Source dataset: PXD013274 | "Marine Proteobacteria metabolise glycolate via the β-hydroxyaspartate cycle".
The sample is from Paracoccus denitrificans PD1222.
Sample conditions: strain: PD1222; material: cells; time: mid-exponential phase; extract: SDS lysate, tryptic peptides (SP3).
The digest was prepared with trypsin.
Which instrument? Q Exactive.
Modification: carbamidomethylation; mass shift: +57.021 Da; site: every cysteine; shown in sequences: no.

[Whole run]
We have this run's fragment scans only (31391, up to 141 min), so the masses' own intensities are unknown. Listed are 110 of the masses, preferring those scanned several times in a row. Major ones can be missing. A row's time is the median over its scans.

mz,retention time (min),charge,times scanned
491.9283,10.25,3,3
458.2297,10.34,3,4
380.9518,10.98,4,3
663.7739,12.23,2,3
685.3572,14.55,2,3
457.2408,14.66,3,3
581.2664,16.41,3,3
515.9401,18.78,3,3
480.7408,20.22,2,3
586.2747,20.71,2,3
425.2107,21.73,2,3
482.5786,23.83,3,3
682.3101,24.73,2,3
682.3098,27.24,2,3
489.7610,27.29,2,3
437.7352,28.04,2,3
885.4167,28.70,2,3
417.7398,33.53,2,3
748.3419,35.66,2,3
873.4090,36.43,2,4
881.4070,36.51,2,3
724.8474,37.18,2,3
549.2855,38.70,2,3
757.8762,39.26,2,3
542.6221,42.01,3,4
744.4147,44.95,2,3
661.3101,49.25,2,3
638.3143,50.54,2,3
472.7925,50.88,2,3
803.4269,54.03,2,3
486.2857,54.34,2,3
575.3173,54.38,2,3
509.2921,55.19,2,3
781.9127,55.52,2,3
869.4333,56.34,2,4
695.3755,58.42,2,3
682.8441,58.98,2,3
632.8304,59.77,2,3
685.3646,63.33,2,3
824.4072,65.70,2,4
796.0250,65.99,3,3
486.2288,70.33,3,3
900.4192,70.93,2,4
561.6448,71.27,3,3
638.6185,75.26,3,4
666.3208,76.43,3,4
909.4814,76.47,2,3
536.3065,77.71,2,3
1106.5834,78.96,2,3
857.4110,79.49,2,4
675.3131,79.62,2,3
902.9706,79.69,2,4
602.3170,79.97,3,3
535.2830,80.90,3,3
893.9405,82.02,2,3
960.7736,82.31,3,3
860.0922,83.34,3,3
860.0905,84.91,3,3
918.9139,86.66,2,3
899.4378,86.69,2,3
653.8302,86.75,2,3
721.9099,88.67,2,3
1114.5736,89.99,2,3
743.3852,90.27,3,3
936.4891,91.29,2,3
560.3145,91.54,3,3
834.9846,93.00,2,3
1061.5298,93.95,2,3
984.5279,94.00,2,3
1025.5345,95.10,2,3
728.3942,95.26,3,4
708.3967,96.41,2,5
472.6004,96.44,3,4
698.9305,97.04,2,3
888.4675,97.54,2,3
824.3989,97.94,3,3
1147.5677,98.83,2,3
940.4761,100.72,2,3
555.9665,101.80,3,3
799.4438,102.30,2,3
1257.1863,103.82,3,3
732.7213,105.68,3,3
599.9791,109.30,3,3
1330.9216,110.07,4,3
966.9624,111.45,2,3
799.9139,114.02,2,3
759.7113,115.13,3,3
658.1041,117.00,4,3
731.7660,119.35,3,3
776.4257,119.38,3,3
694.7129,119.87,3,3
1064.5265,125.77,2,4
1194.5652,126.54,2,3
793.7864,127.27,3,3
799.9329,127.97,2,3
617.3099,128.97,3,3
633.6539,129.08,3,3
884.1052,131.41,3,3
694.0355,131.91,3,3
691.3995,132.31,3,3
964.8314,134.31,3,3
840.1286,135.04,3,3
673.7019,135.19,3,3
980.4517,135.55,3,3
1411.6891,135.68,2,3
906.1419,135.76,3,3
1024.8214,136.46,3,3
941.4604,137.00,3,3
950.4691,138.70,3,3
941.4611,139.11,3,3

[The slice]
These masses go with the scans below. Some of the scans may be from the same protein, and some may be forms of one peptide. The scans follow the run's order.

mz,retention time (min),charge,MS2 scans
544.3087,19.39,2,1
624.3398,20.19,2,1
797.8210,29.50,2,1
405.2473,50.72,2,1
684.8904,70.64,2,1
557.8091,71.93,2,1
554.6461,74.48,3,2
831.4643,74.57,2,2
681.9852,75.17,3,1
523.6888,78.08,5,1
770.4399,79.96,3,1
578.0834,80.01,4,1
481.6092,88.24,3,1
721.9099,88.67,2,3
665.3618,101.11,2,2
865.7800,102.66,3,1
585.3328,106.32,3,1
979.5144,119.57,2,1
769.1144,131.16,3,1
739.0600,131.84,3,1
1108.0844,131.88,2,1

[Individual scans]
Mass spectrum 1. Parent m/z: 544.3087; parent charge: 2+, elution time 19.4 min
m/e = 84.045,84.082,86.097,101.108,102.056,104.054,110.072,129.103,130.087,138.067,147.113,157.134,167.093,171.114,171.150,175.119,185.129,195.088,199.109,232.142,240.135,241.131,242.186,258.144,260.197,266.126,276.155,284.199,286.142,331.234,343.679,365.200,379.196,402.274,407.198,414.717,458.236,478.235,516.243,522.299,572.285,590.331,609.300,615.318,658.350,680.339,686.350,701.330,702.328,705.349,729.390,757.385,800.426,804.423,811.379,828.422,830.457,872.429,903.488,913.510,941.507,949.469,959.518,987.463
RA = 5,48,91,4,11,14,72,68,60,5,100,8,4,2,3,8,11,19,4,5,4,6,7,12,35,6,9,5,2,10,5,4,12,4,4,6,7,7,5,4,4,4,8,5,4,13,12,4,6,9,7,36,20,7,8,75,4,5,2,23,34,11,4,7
Ion assignments: 84.045 E-H2O immonium; 84.082 K-NH3 immonium; 86.097 L/I immonium; 101.108 K immonium; 102.056 E immonium; 129.103 y1-H2O; 130.087 y1-NH3; 147.113 y1; 157.134 int(AL-CO); 171.114 int(VA); 185.129 int(AL); 241.131 b2-NH3; 242.186 y2-H2O; 260.197 y2; 331.234 y3; 343.679 b6²⁺; 379.196 b7²⁺; 402.274 y4; 414.717 b8²⁺; 516.243 b4; 615.318 b5; 658.350 a6; 686.350 b6; 729.390 a7; 757.385 b7; 800.426 a8; 828.422 b8; 830.457 y8; 913.510 a9; 941.507 b9
Peptide matches:
#1 TREEVAAALK (confidence 99%)
Apparently also in the isolation window: HGATLEAMEK, charge 2, m/z 543.77; its peaks: 195.088 b2; 266.126 b3; 276.155 y2; 407.198 y3; 478.235 y4; 609.300 b6; 680.339 b7; 811.379 b8; 949.469 y9

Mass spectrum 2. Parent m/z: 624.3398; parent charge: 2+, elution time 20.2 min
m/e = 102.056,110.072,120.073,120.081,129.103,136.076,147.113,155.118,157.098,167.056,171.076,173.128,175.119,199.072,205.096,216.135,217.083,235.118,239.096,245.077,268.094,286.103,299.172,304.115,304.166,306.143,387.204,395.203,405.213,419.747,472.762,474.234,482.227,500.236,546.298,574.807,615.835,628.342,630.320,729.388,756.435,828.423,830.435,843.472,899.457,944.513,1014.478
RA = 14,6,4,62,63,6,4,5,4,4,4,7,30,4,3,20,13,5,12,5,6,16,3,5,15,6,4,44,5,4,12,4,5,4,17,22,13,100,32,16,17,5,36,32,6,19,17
Ion assignments: 102.056 E immonium; 120.081 F immonium; 129.103 a2; 157.098 b2; 175.119 y1; 205.096 int(GF); 216.135 int(SK); 304.166 b3; 306.143 int(GFT); 387.204 b4-H2O; 405.213 b4; 472.762 b9²⁺; 474.234 b5-H2O; 546.298 y9²⁺; 574.807 y10²⁺; 615.835 prec-NH3²⁺; 628.342 y5; 756.435 y6; 843.472 y7; 944.513 b9
Peptide matches:
#1 VGFTSKPVQER (confidence 99%)
Apparently also in the isolation window: ESSITVSGGGGPAK, charge 2, m/z 623.82; its peaks: 147.113 y1; 217.083 b2; 304.115 b3; 630.320 y8; 729.388 y9; 830.435 y10

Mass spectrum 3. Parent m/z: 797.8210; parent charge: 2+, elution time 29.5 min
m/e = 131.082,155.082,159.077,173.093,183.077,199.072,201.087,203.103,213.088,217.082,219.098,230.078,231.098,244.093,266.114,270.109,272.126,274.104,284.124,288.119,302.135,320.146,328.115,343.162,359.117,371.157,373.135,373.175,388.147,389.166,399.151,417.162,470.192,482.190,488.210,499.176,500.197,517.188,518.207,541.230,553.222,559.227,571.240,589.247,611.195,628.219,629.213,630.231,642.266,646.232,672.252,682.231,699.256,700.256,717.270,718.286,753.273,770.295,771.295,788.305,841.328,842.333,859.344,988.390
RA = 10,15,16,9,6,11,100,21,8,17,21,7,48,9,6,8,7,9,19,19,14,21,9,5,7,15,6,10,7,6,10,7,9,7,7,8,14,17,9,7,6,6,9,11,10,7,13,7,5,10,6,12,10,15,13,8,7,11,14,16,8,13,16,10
Ion assignments: 131.082 a2; 155.082 int(AT-H2O); 159.077 b2; 173.093 int(AT); 199.072 int(ES-H2O); 201.087 y2-H2O; 203.103 int(TE-CO); 213.088 int(TE-H2O); 217.082 int(ES); 219.098 y2; 230.078 int(DN); 231.098 int(TE); 244.093 int(NE); 270.109 int(AES-H2O); 272.126 int(EAA); 274.104 b3; 288.119 int(AES); 302.135 y3-H2O; 320.146 y3; 343.162 int(EAAA); 373.135 int(NEE); 373.175 y4-H2O; 388.147 b4; 389.166 int(SEAT); 417.162 int(AESE); 499.176 b5-H2O; 517.188 b5; 589.247 y6-H2O; 628.219 b6-H2O; 646.232 b6; 699.256 b7-H2O; 717.270 b7; 718.286 y7-H2O; 770.295 b8-H2O; 788.305 b8; 841.328 b9-H2O; 859.344 b9; 988.390 b10
Peptide matches:
#1 SADNEEAAAESEATEA (confidence 99%)

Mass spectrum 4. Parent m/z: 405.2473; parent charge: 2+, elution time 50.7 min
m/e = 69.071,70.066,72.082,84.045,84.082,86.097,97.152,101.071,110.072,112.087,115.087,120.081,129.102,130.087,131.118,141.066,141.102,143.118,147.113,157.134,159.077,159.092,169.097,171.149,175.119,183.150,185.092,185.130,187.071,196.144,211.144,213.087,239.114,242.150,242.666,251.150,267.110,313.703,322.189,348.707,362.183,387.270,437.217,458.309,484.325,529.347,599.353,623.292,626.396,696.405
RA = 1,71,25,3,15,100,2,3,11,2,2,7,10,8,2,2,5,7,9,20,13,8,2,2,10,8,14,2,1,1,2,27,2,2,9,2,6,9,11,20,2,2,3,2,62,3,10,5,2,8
Ion assignments: 70.066 P immonium; 72.082 V immonium; 86.097 L/I immonium; 112.087 R-NH3 immonium; 175.119 y1; 183.150 a2; 185.092 int(PD-CO); 211.144 b2; 213.087 int(PD); 242.666 y4²⁺; 348.707 y6²⁺; 387.270 y3; 484.325 y4; 599.353 y5; 696.405 y6
Peptide matches:
#1 LPDPLVR (confidence 95%)

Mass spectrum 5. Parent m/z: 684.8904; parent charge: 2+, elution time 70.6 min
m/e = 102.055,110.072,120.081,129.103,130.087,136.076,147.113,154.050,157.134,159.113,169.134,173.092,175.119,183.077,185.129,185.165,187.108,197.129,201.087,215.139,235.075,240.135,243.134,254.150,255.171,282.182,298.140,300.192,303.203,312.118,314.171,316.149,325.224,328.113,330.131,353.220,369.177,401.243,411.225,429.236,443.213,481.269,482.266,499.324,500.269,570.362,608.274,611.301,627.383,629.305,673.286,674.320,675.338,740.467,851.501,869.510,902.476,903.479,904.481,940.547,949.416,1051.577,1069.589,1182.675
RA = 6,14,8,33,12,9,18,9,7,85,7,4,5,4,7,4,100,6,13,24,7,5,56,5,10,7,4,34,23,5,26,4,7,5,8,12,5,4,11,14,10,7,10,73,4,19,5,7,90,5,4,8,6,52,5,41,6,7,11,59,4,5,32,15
Ion assignments: 102.055 E immonium; 129.103 y1-H2O; 130.087 y1-NH3; 147.113 y1; 159.113 a2; 169.134 int(PV-CO); 173.092 int(EA-CO); 183.077 int(EA-H2O); 187.108 b2; 197.129 int(PV); 201.087 int(EA); 215.139 int(LE-CO); 243.134 int(LE); 254.150 int(PVG); 282.182 b3-H2O; 300.192 b3; 303.203 y3; 312.118 int(EAE-H2O); 314.171 int(LEA); 330.131 int(EAE); 353.220 int(PVGV); 411.225 b4-H2O; 429.236 b4; 443.213 int(LEAE); 482.266 b5-H2O; 499.324 y5; 500.269 b5; 570.362 y6; 611.301 b6-H2O; 627.383 y7; 740.467 y8; 851.501 y9-H2O; 869.510 y9; 940.547 y10; 1051.577 y11-H2O; 1069.589 y11; 1182.675 y12
Peptide matches:
#1 SVLEAELGAPVGVK (confidence 99%)

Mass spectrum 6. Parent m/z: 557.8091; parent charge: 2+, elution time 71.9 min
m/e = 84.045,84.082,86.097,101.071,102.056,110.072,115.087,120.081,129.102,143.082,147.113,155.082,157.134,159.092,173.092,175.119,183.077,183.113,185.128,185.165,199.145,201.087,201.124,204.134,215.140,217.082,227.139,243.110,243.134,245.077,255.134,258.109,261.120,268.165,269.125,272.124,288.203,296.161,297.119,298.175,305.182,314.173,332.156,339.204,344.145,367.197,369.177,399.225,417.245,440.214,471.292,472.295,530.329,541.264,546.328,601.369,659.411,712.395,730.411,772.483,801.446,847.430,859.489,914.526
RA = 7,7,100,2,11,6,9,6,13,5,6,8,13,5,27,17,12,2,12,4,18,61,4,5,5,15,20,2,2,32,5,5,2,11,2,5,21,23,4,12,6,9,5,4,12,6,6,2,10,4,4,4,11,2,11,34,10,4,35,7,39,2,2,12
Ion assignments: 84.045 E-H2O immonium; 86.097 L/I immonium; 102.056 a1; 157.134 int(AL-CO); 173.092 a2; 175.119 y1; 183.077 b2-H2O; 185.128 int(AL); 201.087 b2; 215.140 int(LE-CO); 243.134 int(LE); 272.124 int(AEA); 288.203 y2; 296.161 b3-H2O; 314.173 b3; 367.197 b4-H2O; 417.245 y3; 530.329 y4; 601.369 y5; 712.395 y6-H2O; 730.411 y6; 801.446 y7; 914.526 y8
Peptide matches:
#1 EALAEALELR (confidence 99%)

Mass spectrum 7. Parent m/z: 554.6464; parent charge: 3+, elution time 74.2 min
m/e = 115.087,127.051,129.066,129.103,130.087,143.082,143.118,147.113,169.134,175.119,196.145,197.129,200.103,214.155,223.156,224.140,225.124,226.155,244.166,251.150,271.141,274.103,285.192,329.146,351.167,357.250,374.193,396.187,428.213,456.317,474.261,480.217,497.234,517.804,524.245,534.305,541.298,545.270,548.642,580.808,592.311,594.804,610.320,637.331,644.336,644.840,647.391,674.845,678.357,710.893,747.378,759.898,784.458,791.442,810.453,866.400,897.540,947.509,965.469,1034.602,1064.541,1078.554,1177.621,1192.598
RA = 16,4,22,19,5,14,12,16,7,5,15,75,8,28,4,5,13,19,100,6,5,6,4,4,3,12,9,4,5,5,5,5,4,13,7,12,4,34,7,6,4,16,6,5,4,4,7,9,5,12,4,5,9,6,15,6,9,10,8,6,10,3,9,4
Ion assignments: 129.103 y1-H2O; 130.087 y1-NH3; 147.113 y1; 214.155 a2; 223.156 int(IH-CO); 224.140 b2-H2O; 225.124 b2-NH3; 226.155 y2-H2O; 244.166 y2; 251.150 int(IH); 274.103 int(GDT); 329.146 int(NDV); 357.250 y3; 374.193 b7-H2O²⁺; 396.187 b4-H2O; 428.213 int(NDVV); 456.317 y4; 474.261 y13³⁺; 480.217 int(HIND); 497.234 b5-H2O; 517.804 y9²⁺; 545.270 b10-H2O²⁺; 548.642 prec-H2O³⁺; 594.804 b11-H2O²⁺; 610.320 b6-H2O; 644.336 b12-H2O²⁺; 644.840 b12-H2O²⁺ isotope; 710.893 y13²⁺; 747.378 b7-H2O; 784.458 y7; 897.540 y8; 1034.602 y9
Peptide matches:
#1 QIGDTIHINDVVLPK (confidence 99%)
Apparently also in the isolation window: AAGIGVNMHYLPVYR, charge 3, m/z 554.29; its peaks: 143.082 b2; 175.119 y1; 200.103 b3; 534.305 y4; 647.391 y5; 810.453 y6; 947.509 y7; 1078.554 y8; 1192.598 y9

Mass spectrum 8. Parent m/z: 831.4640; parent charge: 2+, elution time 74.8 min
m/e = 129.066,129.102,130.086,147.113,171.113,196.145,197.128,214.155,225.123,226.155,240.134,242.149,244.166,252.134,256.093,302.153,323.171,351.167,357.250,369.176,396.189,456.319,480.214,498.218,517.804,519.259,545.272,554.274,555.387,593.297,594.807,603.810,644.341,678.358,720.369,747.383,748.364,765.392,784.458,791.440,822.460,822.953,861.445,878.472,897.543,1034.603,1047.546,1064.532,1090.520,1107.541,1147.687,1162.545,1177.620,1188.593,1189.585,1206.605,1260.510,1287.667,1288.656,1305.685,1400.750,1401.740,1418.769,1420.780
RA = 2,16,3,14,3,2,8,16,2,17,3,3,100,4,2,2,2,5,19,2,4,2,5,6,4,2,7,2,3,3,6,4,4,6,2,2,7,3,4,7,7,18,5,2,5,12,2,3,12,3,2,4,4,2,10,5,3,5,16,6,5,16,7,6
The same neutral mass as scan 7, at another charge. Recurring here: that scan's y1, y2, y3, y4, y7, y8, y9 and y9²⁺.
Ion assignments: 129.102 y1-H2O; 130.086 y1-NH3; 147.113 y1; 171.113 int(IG); 214.155 a2; 225.123 b2-NH3; 226.155 y2-H2O; 242.149 b2; 244.166 y2; 357.250 y3; 396.189 b4-H2O; 456.319 y4; 498.218 b5-NH3; 517.804 y9²⁺; 545.272 b10-H2O²⁺; 554.274 b10²⁺; 555.387 y5; 594.807 b11-H2O²⁺; 603.810 b11²⁺; 644.341 b12-H2O²⁺; 747.383 b7-H2O; 748.364 b7-NH3; 765.392 b7; 784.458 y7; 822.460 prec-H2O²⁺; 822.953 prec-NH3²⁺; 861.445 b8-NH3; 878.472 b8; 897.543 y8; 1034.603 y9; 1090.520 b10-NH3; 1107.541 b10; 1147.687 y10; 1188.593 b11-H2O; 1189.585 b11-NH3; 1206.605 b11; 1287.667 b12-H2O; 1288.656 b12-NH3; 1305.685 b12; 1400.750 b13-H2O; 1401.740 b13-NH3; 1418.769 b13; 1420.780 y13
Peptide matches:
#1 QIGDTIHINDVVLPK (confidence 99%)

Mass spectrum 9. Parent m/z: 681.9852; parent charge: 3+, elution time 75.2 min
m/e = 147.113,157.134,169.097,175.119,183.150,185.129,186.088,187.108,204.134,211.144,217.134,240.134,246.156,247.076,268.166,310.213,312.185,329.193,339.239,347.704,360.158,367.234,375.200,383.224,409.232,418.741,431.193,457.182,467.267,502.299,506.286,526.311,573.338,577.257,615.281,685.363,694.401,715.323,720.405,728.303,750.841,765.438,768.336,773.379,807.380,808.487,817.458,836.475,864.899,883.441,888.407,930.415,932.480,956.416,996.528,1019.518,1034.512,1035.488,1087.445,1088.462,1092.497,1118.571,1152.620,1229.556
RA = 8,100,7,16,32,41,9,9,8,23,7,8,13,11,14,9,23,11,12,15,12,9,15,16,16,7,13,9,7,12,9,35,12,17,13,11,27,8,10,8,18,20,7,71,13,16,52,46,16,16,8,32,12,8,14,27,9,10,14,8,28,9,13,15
Ion assignments: 157.134 a2; 175.119 y1; 185.129 b2; 246.156 y2; 360.158 int(IMD); 375.200 y3; 431.193 b4; 457.182 int(HGFD); 577.257 y5; 615.281 y11²⁺; 715.323 y13²⁺; 750.841 y14²⁺; 773.379 y7; 807.380 y15²⁺; 864.899 y16²⁺; 888.407 y8; 930.415 y17²⁺; 1092.497 y10; 1229.556 y11
Peptide matches:
#1 AIMDIAAEHGFDPVSDEAR (confidence 99%)

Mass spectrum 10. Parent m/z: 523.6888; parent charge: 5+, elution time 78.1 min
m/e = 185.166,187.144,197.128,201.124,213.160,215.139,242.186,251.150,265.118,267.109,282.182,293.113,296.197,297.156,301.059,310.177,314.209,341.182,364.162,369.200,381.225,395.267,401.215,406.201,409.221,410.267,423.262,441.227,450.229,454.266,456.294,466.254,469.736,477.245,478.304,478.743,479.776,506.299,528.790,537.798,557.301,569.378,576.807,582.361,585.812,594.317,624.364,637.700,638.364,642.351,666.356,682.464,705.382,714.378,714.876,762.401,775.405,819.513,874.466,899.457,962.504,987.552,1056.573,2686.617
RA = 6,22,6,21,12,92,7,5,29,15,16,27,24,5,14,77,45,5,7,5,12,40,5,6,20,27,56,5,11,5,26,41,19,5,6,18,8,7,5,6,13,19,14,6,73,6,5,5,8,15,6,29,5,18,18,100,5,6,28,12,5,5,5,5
Ion assignments: 265.118 a2; 293.113 b2; 296.197 int(ISL-H2O); 297.156 int(PAQ); 314.209 int(ISL); 341.182 int(PGSV); 369.200 y3; 406.201 b3; 409.221 int(GTLH); 450.229 y8²⁺; 454.266 int(PGSVI); 466.254 y4; 528.790 b10-H2O²⁺; 537.798 b10²⁺; 557.301 y10²⁺; 576.807 y11-H2O²⁺; 585.812 y11²⁺; 594.317 y5; 642.351 y12²⁺; 666.356 b13²⁺; 705.382 y14-H2O²⁺; 714.378 y14²⁺; 714.876 y14²⁺ isotope; 762.401 y7; 775.405 b7; 874.466 b8; 899.457 y8; 987.552 b9; 1056.573 b10-H2O
Peptide matches:
#1 YELKPGSVISLGSLGTLHPAQPGHR (confidence 99%)

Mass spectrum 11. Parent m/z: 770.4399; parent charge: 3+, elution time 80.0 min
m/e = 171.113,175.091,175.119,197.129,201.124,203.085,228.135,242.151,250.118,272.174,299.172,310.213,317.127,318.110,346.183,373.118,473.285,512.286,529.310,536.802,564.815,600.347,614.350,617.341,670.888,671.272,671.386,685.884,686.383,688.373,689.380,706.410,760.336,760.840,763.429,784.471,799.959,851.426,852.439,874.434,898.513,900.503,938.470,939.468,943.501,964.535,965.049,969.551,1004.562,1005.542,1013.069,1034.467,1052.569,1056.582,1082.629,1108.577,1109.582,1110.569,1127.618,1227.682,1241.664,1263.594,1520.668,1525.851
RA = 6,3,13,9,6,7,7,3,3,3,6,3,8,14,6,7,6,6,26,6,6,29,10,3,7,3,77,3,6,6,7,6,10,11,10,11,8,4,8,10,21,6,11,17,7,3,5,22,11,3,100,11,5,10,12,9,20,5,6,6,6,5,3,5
Ion assignments: 171.113 int(GL); 175.119 y1; 228.135 int(NI); 242.151 b5²⁺; 299.172 int(IAN); 512.286 y5-NH3; 529.310 y5; 564.815 b10²⁺; 600.347 y6; 614.350 b11²⁺; 670.888 b12²⁺; 671.386 y7; 706.410 b13²⁺; 763.429 b14²⁺; 784.471 y8; 799.959 y15²⁺; 898.513 y9; 964.535 y18²⁺; 969.551 y10; 1004.562 y19-NH3²⁺; 1013.069 y19²⁺; 1082.629 y11; 1227.682 b11; 1525.851 b14
Peptide matches:
#1 GVKPTIDRNFVIANIAAPSGLR (confidence 99%)
Apparently also in the isolation window: AMNYPVIPCDLCGSQEGLQR, charge 3, m/z 770.02; its peaks: 203.085 b2; 317.127 b3; 473.285 y4; 874.434 y8; 1034.467 y9

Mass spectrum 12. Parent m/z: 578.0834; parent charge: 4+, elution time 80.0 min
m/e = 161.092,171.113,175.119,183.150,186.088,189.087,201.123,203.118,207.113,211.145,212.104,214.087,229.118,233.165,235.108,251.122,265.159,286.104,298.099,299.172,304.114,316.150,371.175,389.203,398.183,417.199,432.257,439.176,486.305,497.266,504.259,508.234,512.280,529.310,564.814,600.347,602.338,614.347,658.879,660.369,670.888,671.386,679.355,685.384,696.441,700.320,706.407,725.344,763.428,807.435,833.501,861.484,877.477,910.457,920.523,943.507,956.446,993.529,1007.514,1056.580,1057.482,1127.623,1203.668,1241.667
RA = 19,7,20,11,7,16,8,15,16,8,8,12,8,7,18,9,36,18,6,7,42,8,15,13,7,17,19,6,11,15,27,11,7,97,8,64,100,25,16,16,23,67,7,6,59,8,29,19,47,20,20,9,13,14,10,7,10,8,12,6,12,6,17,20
The same neutral mass as scan 11, at another charge and at about the same time. Shared peaks include scan 11's b11²⁺, b12²⁺, b13²⁺, b14²⁺, y1, y5, y6 and y7.
Ion assignments: 175.119 y1; 265.159 y5²⁺; 299.172 int(IAN); 432.257 y4; 512.280 y5-NH3; 529.310 y5; 564.814 b10²⁺; 600.347 y6; 614.347 b11²⁺; 670.888 b12²⁺; 671.386 y7; 706.407 b13²⁺; 763.428 b14²⁺
Peptide matches:
#1 GVKPTIDRNFVIANIAAPSGLR (confidence 90%)
Apparently also in the isolation window: TSDLIPLCHPLPITR, charge 3, m/z 578.32; its peaks: 189.087 b2; 304.114 b3; 417.199 b4; 486.305 y4; 696.441 y6; 833.501 y7; 993.529 y8; 1203.668 y10

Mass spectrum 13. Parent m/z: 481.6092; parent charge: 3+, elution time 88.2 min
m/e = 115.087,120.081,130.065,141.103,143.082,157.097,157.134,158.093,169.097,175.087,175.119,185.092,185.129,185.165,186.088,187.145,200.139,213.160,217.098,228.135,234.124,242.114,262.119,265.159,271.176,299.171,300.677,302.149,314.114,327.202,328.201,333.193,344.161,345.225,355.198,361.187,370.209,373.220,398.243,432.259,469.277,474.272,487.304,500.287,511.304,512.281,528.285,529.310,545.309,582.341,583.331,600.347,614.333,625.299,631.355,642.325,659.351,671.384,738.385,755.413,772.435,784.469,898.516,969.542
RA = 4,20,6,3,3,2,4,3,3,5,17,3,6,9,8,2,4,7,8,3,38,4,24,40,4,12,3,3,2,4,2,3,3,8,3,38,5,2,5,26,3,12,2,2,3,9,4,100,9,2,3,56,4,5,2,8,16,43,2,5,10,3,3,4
Compared with scan 11, this peptide measures about 866.49 Da lighter. Recurring here: scan 11's y1, y5, y6, y7, y8, y9 and y10. Shifted by that mass: scan 11's b11 to 361.187 (b3 here), b14 to 659.351 (b6 here).
Ion assignments: 115.087 int(AA-CO); 120.081 F immonium; 141.103 int(AP-CO); 143.082 int(AA); 157.097 int(PS-CO); 157.134 int(IA-CO); 158.093 y1-NH3; 169.097 int(AP); 175.119 y1; 185.092 int(PS); 185.129 int(IA); 185.165 int(VI-CO); 186.088 int(AN); 200.139 int(NI-CO); 213.160 int(VI); 228.135 int(NI); 234.124 a2; 242.114 int(PSG); 262.119 b2; 265.159 y5²⁺; 271.176 y2-NH3; 299.171 int(IAN); 300.677 y6²⁺; 328.201 y3-NH3; 333.193 a3; 344.161 b3-NH3; 345.225 y3; 355.198 int(PSGL); 361.187 b3; 370.209 int(ANIA); 398.243 int(VIAN); 432.259 y4; 474.272 b4; 511.304 y5-H2O; 512.281 y5-NH3; 528.285 b5-NH3; 529.310 y5; 545.309 b5; 582.341 y6-H2O; 600.347 y6; 631.355 a6; 642.325 b6-NH3; 659.351 b6; 671.384 y7; 755.413 b7-NH3; 772.435 b7; 784.469 y8; 898.516 y9; 969.542 y10
Peptide matches:
#1 NFVIANIAAPSGLR (confidence 99%)

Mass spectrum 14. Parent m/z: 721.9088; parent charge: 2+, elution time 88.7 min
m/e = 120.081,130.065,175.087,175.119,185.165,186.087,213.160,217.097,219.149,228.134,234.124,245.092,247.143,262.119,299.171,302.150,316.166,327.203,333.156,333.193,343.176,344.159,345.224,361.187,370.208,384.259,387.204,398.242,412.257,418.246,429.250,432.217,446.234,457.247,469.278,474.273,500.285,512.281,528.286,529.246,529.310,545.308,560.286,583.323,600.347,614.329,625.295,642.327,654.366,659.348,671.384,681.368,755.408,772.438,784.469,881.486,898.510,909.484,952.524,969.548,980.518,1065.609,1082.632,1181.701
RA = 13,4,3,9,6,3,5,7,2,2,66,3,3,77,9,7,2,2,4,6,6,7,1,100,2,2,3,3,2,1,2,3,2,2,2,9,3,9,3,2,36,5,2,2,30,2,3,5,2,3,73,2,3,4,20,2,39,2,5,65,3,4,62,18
The same neutral mass as scan 13, in a different charge state and at about the same time. The peaks in common include scan 13's y1, y3, y5, y6, y7, y8, y9 and y10.
Ion assignments: 120.081 F immonium; 175.119 y1; 185.165 int(VI-CO); 186.087 int(AN); 213.160 int(VI); 219.149 int(FV-CO); 228.134 int(NI); 234.124 a2; 245.092 b2-NH3; 247.143 int(FV); 262.119 b2; 299.171 int(IAN); 333.193 a3; 343.176 b3-H2O; 344.159 b3-NH3; 345.224 y3; 361.187 b3; 370.208 int(ANIA); 398.242 int(VIAN); 412.257 int(IANI); 457.247 b4-NH3; 474.273 b4; 512.281 y5-NH3; 528.286 b5-NH3; 529.310 y5; 545.308 b5; 583.323 y6-NH3; 600.347 y6; 642.327 b6-NH3; 659.348 b6; 671.384 y7; 755.408 b7-NH3; 772.438 b7; 784.469 y8; 881.486 y9-NH3; 898.510 y9; 952.524 y10-NH3; 969.548 y10; 1065.609 y11-NH3; 1082.632 y11; 1181.701 y12
Peptide matches:
#1 NFVIANIAAPSGLR (confidence 99%)

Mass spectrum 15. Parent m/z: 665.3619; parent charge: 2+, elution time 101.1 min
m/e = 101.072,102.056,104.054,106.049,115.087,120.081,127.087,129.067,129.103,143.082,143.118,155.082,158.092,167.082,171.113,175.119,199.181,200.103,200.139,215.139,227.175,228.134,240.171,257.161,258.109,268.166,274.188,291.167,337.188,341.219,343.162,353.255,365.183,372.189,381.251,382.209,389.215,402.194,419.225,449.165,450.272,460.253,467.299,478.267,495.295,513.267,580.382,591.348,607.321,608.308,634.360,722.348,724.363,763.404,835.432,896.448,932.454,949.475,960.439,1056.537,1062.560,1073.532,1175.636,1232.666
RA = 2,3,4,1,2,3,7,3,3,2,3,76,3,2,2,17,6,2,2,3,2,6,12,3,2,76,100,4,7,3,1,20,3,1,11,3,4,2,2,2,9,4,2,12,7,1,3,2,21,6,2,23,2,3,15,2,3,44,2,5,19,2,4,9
Ion assignments: 120.081 F immonium; 127.087 a2; 143.118 int(GL-CO); 155.082 b2; 158.092 y1-NH3; 171.113 int(GL); 175.119 y1; 199.181 int(LI-CO); 200.139 int(IN-CO); 227.175 int(LI); 228.134 int(IN); 240.171 a3; 257.161 y2-NH3; 268.166 b3; 274.188 y2; 341.219 int(LIN); 343.162 int(NLD); 353.255 a4; 372.189 y3-NH3; 381.251 b4; 389.215 y3; 449.165 int(DFAD); 460.253 y4; 467.299 a5; 478.267 b5-NH3; 495.295 b5; 591.348 b6-NH3; 607.321 y5; 722.348 y6; 835.432 y7; 932.454 y8-NH3; 949.475 y8; 1056.537 b10; 1062.560 y9; 1175.636 y10; 1232.666 y11
Peptide matches:
#1 PGLINLDFADVR (confidence 90%)
Apparently also in the isolation window: AAGAEIVGAEDLMETIQSGK, charge 3, m/z 664.00; its peaks: 143.082 b2; 200.103 b3; 291.167 y3; 419.225 y4; 513.267 b6

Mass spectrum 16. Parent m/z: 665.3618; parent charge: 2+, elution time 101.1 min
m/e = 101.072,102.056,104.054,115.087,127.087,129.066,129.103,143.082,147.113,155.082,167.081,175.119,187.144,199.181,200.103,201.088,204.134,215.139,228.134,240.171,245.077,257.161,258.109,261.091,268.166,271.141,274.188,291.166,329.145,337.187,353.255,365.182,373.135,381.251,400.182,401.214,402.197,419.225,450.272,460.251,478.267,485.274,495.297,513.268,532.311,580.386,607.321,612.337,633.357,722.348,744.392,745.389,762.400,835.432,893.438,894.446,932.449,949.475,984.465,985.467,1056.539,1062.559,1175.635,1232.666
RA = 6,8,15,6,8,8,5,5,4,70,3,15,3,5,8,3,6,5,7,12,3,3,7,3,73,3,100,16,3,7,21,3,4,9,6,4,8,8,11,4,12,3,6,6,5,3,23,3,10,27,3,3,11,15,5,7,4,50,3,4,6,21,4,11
Same precursor as scan 15 and at about the same time. The peaks in common include scan 15's y4, y5, y6, y7, y8, y9, y10 and y11.
Ion assignments: 127.087 a2; 155.082 b2; 175.119 y1; 228.134 int(IN); 240.171 a3; 257.161 y2-NH3; 268.166 b3; 274.188 y2; 353.255 a4; 381.251 b4; 460.251 y4; 478.267 b5-NH3; 495.297 b5; 607.321 y5; 722.348 y6; 835.432 y7; 932.449 y8-NH3; 949.475 y8; 1056.539 b10; 1062.559 y9; 1175.635 y10; 1232.666 y11
Peptide matches:
#1 PGLINLDFADVR (confidence 90%)
Apparently also in the isolation window: AAGAEIVGAEDLMETIQSGK, charge 3, m/z 664.00; its peaks: 143.082 b2; 147.113 y1; 200.103 b3; 204.134 y2; 271.141 b4; 291.166 y3; 400.182 b5; 419.225 y4; 513.268 b6; 532.311 y5; 612.337 b7; 633.357 y6; 762.400 y7; 893.438 y8; 984.465 b11

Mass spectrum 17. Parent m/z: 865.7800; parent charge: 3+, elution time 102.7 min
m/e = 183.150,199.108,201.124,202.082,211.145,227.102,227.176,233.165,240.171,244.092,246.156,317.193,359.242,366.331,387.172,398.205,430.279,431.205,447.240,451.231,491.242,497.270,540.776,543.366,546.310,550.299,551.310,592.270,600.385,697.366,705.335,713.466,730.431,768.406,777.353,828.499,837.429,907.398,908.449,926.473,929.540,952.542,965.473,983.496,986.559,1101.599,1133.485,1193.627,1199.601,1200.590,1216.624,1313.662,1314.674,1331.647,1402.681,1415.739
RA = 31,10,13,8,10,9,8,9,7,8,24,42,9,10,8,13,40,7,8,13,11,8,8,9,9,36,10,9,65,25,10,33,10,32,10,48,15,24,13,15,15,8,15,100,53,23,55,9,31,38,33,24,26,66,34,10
Ion assignments: 183.150 int(PL-CO); 211.145 int(PL); 227.176 int(LL); 246.156 y2; 317.193 y3; 430.279 y4; 451.231 b4; 540.776 b11²⁺; 543.366 y5; 550.299 b5; 600.385 y6; 697.366 b6; 713.466 y7; 768.406 b7; 828.499 y8; 837.429 b8-H2O; 926.473 b9; 929.540 y9; 965.473 b10-H2O; 983.496 b10; 986.559 y10; 1101.599 y11; 1193.627 b12; 1199.601 y12-NH3; 1216.624 y12; 1331.647 y13; 1402.681 y14
Peptide matches:
#1 EALHVFASAGPLADDDGTDLGLLAAR (confidence 90%)

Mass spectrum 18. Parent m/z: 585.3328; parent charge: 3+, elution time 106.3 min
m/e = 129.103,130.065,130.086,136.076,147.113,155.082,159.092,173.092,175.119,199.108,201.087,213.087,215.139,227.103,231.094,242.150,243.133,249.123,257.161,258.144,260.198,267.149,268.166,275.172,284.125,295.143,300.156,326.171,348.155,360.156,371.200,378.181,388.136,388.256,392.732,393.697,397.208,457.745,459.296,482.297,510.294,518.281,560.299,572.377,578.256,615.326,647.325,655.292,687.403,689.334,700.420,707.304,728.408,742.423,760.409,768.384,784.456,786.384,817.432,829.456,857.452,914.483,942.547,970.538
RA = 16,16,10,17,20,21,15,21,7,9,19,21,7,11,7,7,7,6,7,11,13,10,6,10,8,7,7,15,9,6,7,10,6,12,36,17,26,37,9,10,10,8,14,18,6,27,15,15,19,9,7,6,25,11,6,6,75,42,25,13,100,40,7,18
Ion assignments: 129.103 y1-H2O; 130.086 y1-NH3; 147.113 y1; 257.161 y2-H2O; 258.144 y2-NH3; 275.172 y2; 300.156 int(DLA); 326.171 int(LPD); 371.200 b3; 388.256 y3; 392.732 y7²⁺; 397.208 int(PDLA); 459.296 y4; 510.294 int(PDLAL); 572.377 y5; 615.326 b5; 687.403 y6; 700.420 a6; 728.408 b6; 784.456 y7; 829.456 a7; 857.452 b7; 942.547 a8; 970.538 b8
Peptide matches:
#1 DVRPFIELPDLALQK (confidence 99%)
Apparently also in the isolation window: AEFFTELPGIEEEIK, charge 3, m/z 584.63; its peaks: 201.087 b2; 260.198 y2; 348.155 b3; 518.281 y4; 647.325 y5; 760.409 y6; 817.432 y7; 914.483 y8

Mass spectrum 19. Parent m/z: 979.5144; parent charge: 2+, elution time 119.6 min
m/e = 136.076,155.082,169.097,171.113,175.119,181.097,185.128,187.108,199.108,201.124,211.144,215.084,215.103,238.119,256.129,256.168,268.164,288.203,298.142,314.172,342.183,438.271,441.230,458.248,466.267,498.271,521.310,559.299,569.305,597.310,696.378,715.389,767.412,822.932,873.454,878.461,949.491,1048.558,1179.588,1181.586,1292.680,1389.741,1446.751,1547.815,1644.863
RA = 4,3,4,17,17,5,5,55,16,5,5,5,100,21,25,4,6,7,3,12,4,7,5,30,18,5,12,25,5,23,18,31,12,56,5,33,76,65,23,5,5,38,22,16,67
Ion assignments: 136.076 Y immonium; 155.082 int(GP); 171.113 int(VA); 175.119 y1; 181.097 int(PT-H2O); 187.108 a2; 199.108 int(PT); 201.124 int(VT); 211.144 int(PL); 215.103 b2; 238.119 int(PTG-H2O); 256.129 int(PTG); 268.164 int(GPL); 314.172 b3; 342.183 int(PLM); 441.230 y3-NH3; 458.248 y3; 466.267 int(PTGPL); 559.299 y4; 597.310 int(PTGPLM); 715.389 y6; 822.932 y15²⁺; 878.461 y7; 949.491 y8; 1048.558 y9; 1179.588 y10; 1292.680 y11; 1389.741 y12; 1446.751 y13; 1547.815 y14; 1644.863 y15
Peptide matches:
#1 DVVPTGPLMVAYGVTPWR (confidence 99%)

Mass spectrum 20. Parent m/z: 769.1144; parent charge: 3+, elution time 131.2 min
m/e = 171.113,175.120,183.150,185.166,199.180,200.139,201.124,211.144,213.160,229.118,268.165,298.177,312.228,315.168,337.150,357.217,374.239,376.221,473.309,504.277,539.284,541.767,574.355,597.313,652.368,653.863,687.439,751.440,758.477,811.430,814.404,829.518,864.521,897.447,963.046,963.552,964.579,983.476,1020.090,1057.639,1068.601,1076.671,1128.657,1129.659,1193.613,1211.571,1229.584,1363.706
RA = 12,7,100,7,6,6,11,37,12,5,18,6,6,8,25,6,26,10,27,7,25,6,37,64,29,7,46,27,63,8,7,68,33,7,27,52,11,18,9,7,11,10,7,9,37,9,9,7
Ion assignments: 171.113 b2; 183.150 int(IP-CO); 201.124 int(IS); 211.144 int(IP); 229.118 int(DL); 268.165 b3; 298.177 int(PIS); 315.168 int(TVN); 357.217 y3-NH3; 374.239 y3; 473.309 y4; 574.355 y5; 597.313 b6; 687.439 y6; 758.477 y7; 829.518 y8; 963.046 y18²⁺; 963.552 y18²⁺ isotope; 1057.639 y10; 1128.657 y11; 1129.659 y11 isotope; 1363.706 b13
Peptide matches:
#1 GIPISELRDPVADLAALTVNLK (confidence 90%)

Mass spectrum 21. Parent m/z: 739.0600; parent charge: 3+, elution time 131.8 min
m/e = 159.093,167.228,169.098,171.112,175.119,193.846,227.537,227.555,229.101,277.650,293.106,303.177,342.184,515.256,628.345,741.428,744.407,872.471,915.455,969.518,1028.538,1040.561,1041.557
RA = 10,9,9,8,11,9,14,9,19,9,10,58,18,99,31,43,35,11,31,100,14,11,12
Ion assignments: 169.098 int(AP); 171.112 int(VA); 175.119 y1; 229.101 int(PM); 303.177 y3; 342.184 int(PML); 515.256 y5; 628.345 y6; 741.428 y7; 872.471 y8; 915.455 b10; 969.518 y9; 1028.538 b11; 1040.561 y10; 1041.557 y10 isotope
Peptide matches:
#1 FGVSEPVAGALFAPMLLPDGAR (confidence 90%)

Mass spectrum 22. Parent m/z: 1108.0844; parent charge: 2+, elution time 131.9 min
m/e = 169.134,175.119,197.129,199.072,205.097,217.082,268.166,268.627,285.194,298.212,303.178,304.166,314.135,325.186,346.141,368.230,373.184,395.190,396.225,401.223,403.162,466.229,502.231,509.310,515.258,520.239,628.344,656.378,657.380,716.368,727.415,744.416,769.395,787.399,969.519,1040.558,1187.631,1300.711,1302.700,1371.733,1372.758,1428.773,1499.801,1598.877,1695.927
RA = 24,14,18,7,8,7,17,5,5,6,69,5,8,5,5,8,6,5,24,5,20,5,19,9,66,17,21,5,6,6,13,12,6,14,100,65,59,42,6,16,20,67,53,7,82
The same neutral mass as scan 21, at another charge and at about the same time. Recurring here: that scan's y1, y3, y5, y6, y9 and y10.
Ion assignments: 169.134 int(PV-CO); 175.119 y1; 197.129 int(PV); 199.072 int(SE-H2O); 205.097 b2; 217.082 int(SE); 268.166 int(PVA); 303.178 y3; 304.166 b3; 314.135 int(SEP); 325.186 int(PVAG); 373.184 b4-H2O; 396.225 int(PVAGA); 502.231 b5-H2O; 509.310 int(PVAGAL); 515.258 y5; 520.239 b5; 628.344 y6; 716.368 b7; 769.395 b8-H2O; 787.399 b8; 969.519 y9; 1040.558 y10; 1187.631 y11; 1300.711 y12; 1371.733 y13; 1428.773 y14; 1499.801 y15; 1598.877 y16; 1695.927 y17
Peptide matches:
#1 FGVSEPVAGALFAPMLLPDGAR (confidence 99%)

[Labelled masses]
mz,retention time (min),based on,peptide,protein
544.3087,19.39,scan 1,TREEVAAALK,Hydratase/decarboxylase (A1B096)
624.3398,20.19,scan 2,VGFTSKPVQER,Hydratase/decarboxylase (A1B096)
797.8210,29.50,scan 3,SADNEEAAAESEATEA,rplY
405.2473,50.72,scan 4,LPDPLVR,Hydratase/decarboxylase (A1B096)
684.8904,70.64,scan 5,SVLEAELGAPVGVK,Hydratase/decarboxylase (A1B096)
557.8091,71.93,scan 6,EALAEALELR,Protein EcsC (A1B847)
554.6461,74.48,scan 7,QIGDTIHINDVVLPK,rplY
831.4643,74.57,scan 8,QIGDTIHINDVVLPK,rplY
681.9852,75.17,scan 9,AIMDIAAEHGFDPVSDEAR,Protein EcsC (A1B847)
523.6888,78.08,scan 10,YELKPGSVISLGSLGTLHPAQPGHR,Hydratase/decarboxylase (A1B096)
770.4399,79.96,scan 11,GVKPTIDRNFVIANIAAPSGLR,rplY
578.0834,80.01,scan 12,GVKPTIDRNFVIANIAAPSGLR,rplY
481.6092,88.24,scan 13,NFVIANIAAPSGLR,rplY
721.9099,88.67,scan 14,NFVIANIAAPSGLR,rplY
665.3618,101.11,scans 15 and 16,PGLINLDFADVR,-
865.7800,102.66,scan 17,EALHVFASAGPLADDDGTDLGLLAAR,Protein EcsC (A1B847)
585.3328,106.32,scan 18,DVRPFIELPDLALQK,Hydratase/decarboxylase (A1B096)
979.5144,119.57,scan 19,DVVPTGPLMVAYGVTPWR,Hydratase/decarboxylase (A1B096)
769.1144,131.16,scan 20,GIPISELRDPVADLAALTVNLK,Hydratase/decarboxylase (A1B096)
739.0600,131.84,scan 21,FGVSEPVAGALFAPMLLPDGAR,Hydratase/decarboxylase (A1B096)
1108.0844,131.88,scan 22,FGVSEPVAGALFAPMLLPDGAR,Hydratase/decarboxylase (A1B096)

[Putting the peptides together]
- Scans 1, 2, 4, 5, 10, 18, 19, 20, 21 and 22: 9 peptides of Hydratase/decarboxylase (Pden_0828, A1B096). These scans cover residues 40-46, 60-106, 135-177, 183-204 and 235-259 of its 279 residues.
- Scans 3, 7, 8, 11, 12, 13 and 14: 4 peptides of Large ribosomal subunit protein bL25 (rplY, A1B9E9). These scans cover residues 156-208 of its 208 residues.
- Scans 6, 9 and 17: 3 peptides of Protein EcsC (Pden_3624, A1B847). These scans cover residues 144-162, 164-189 and 262-271 of its 288 residues.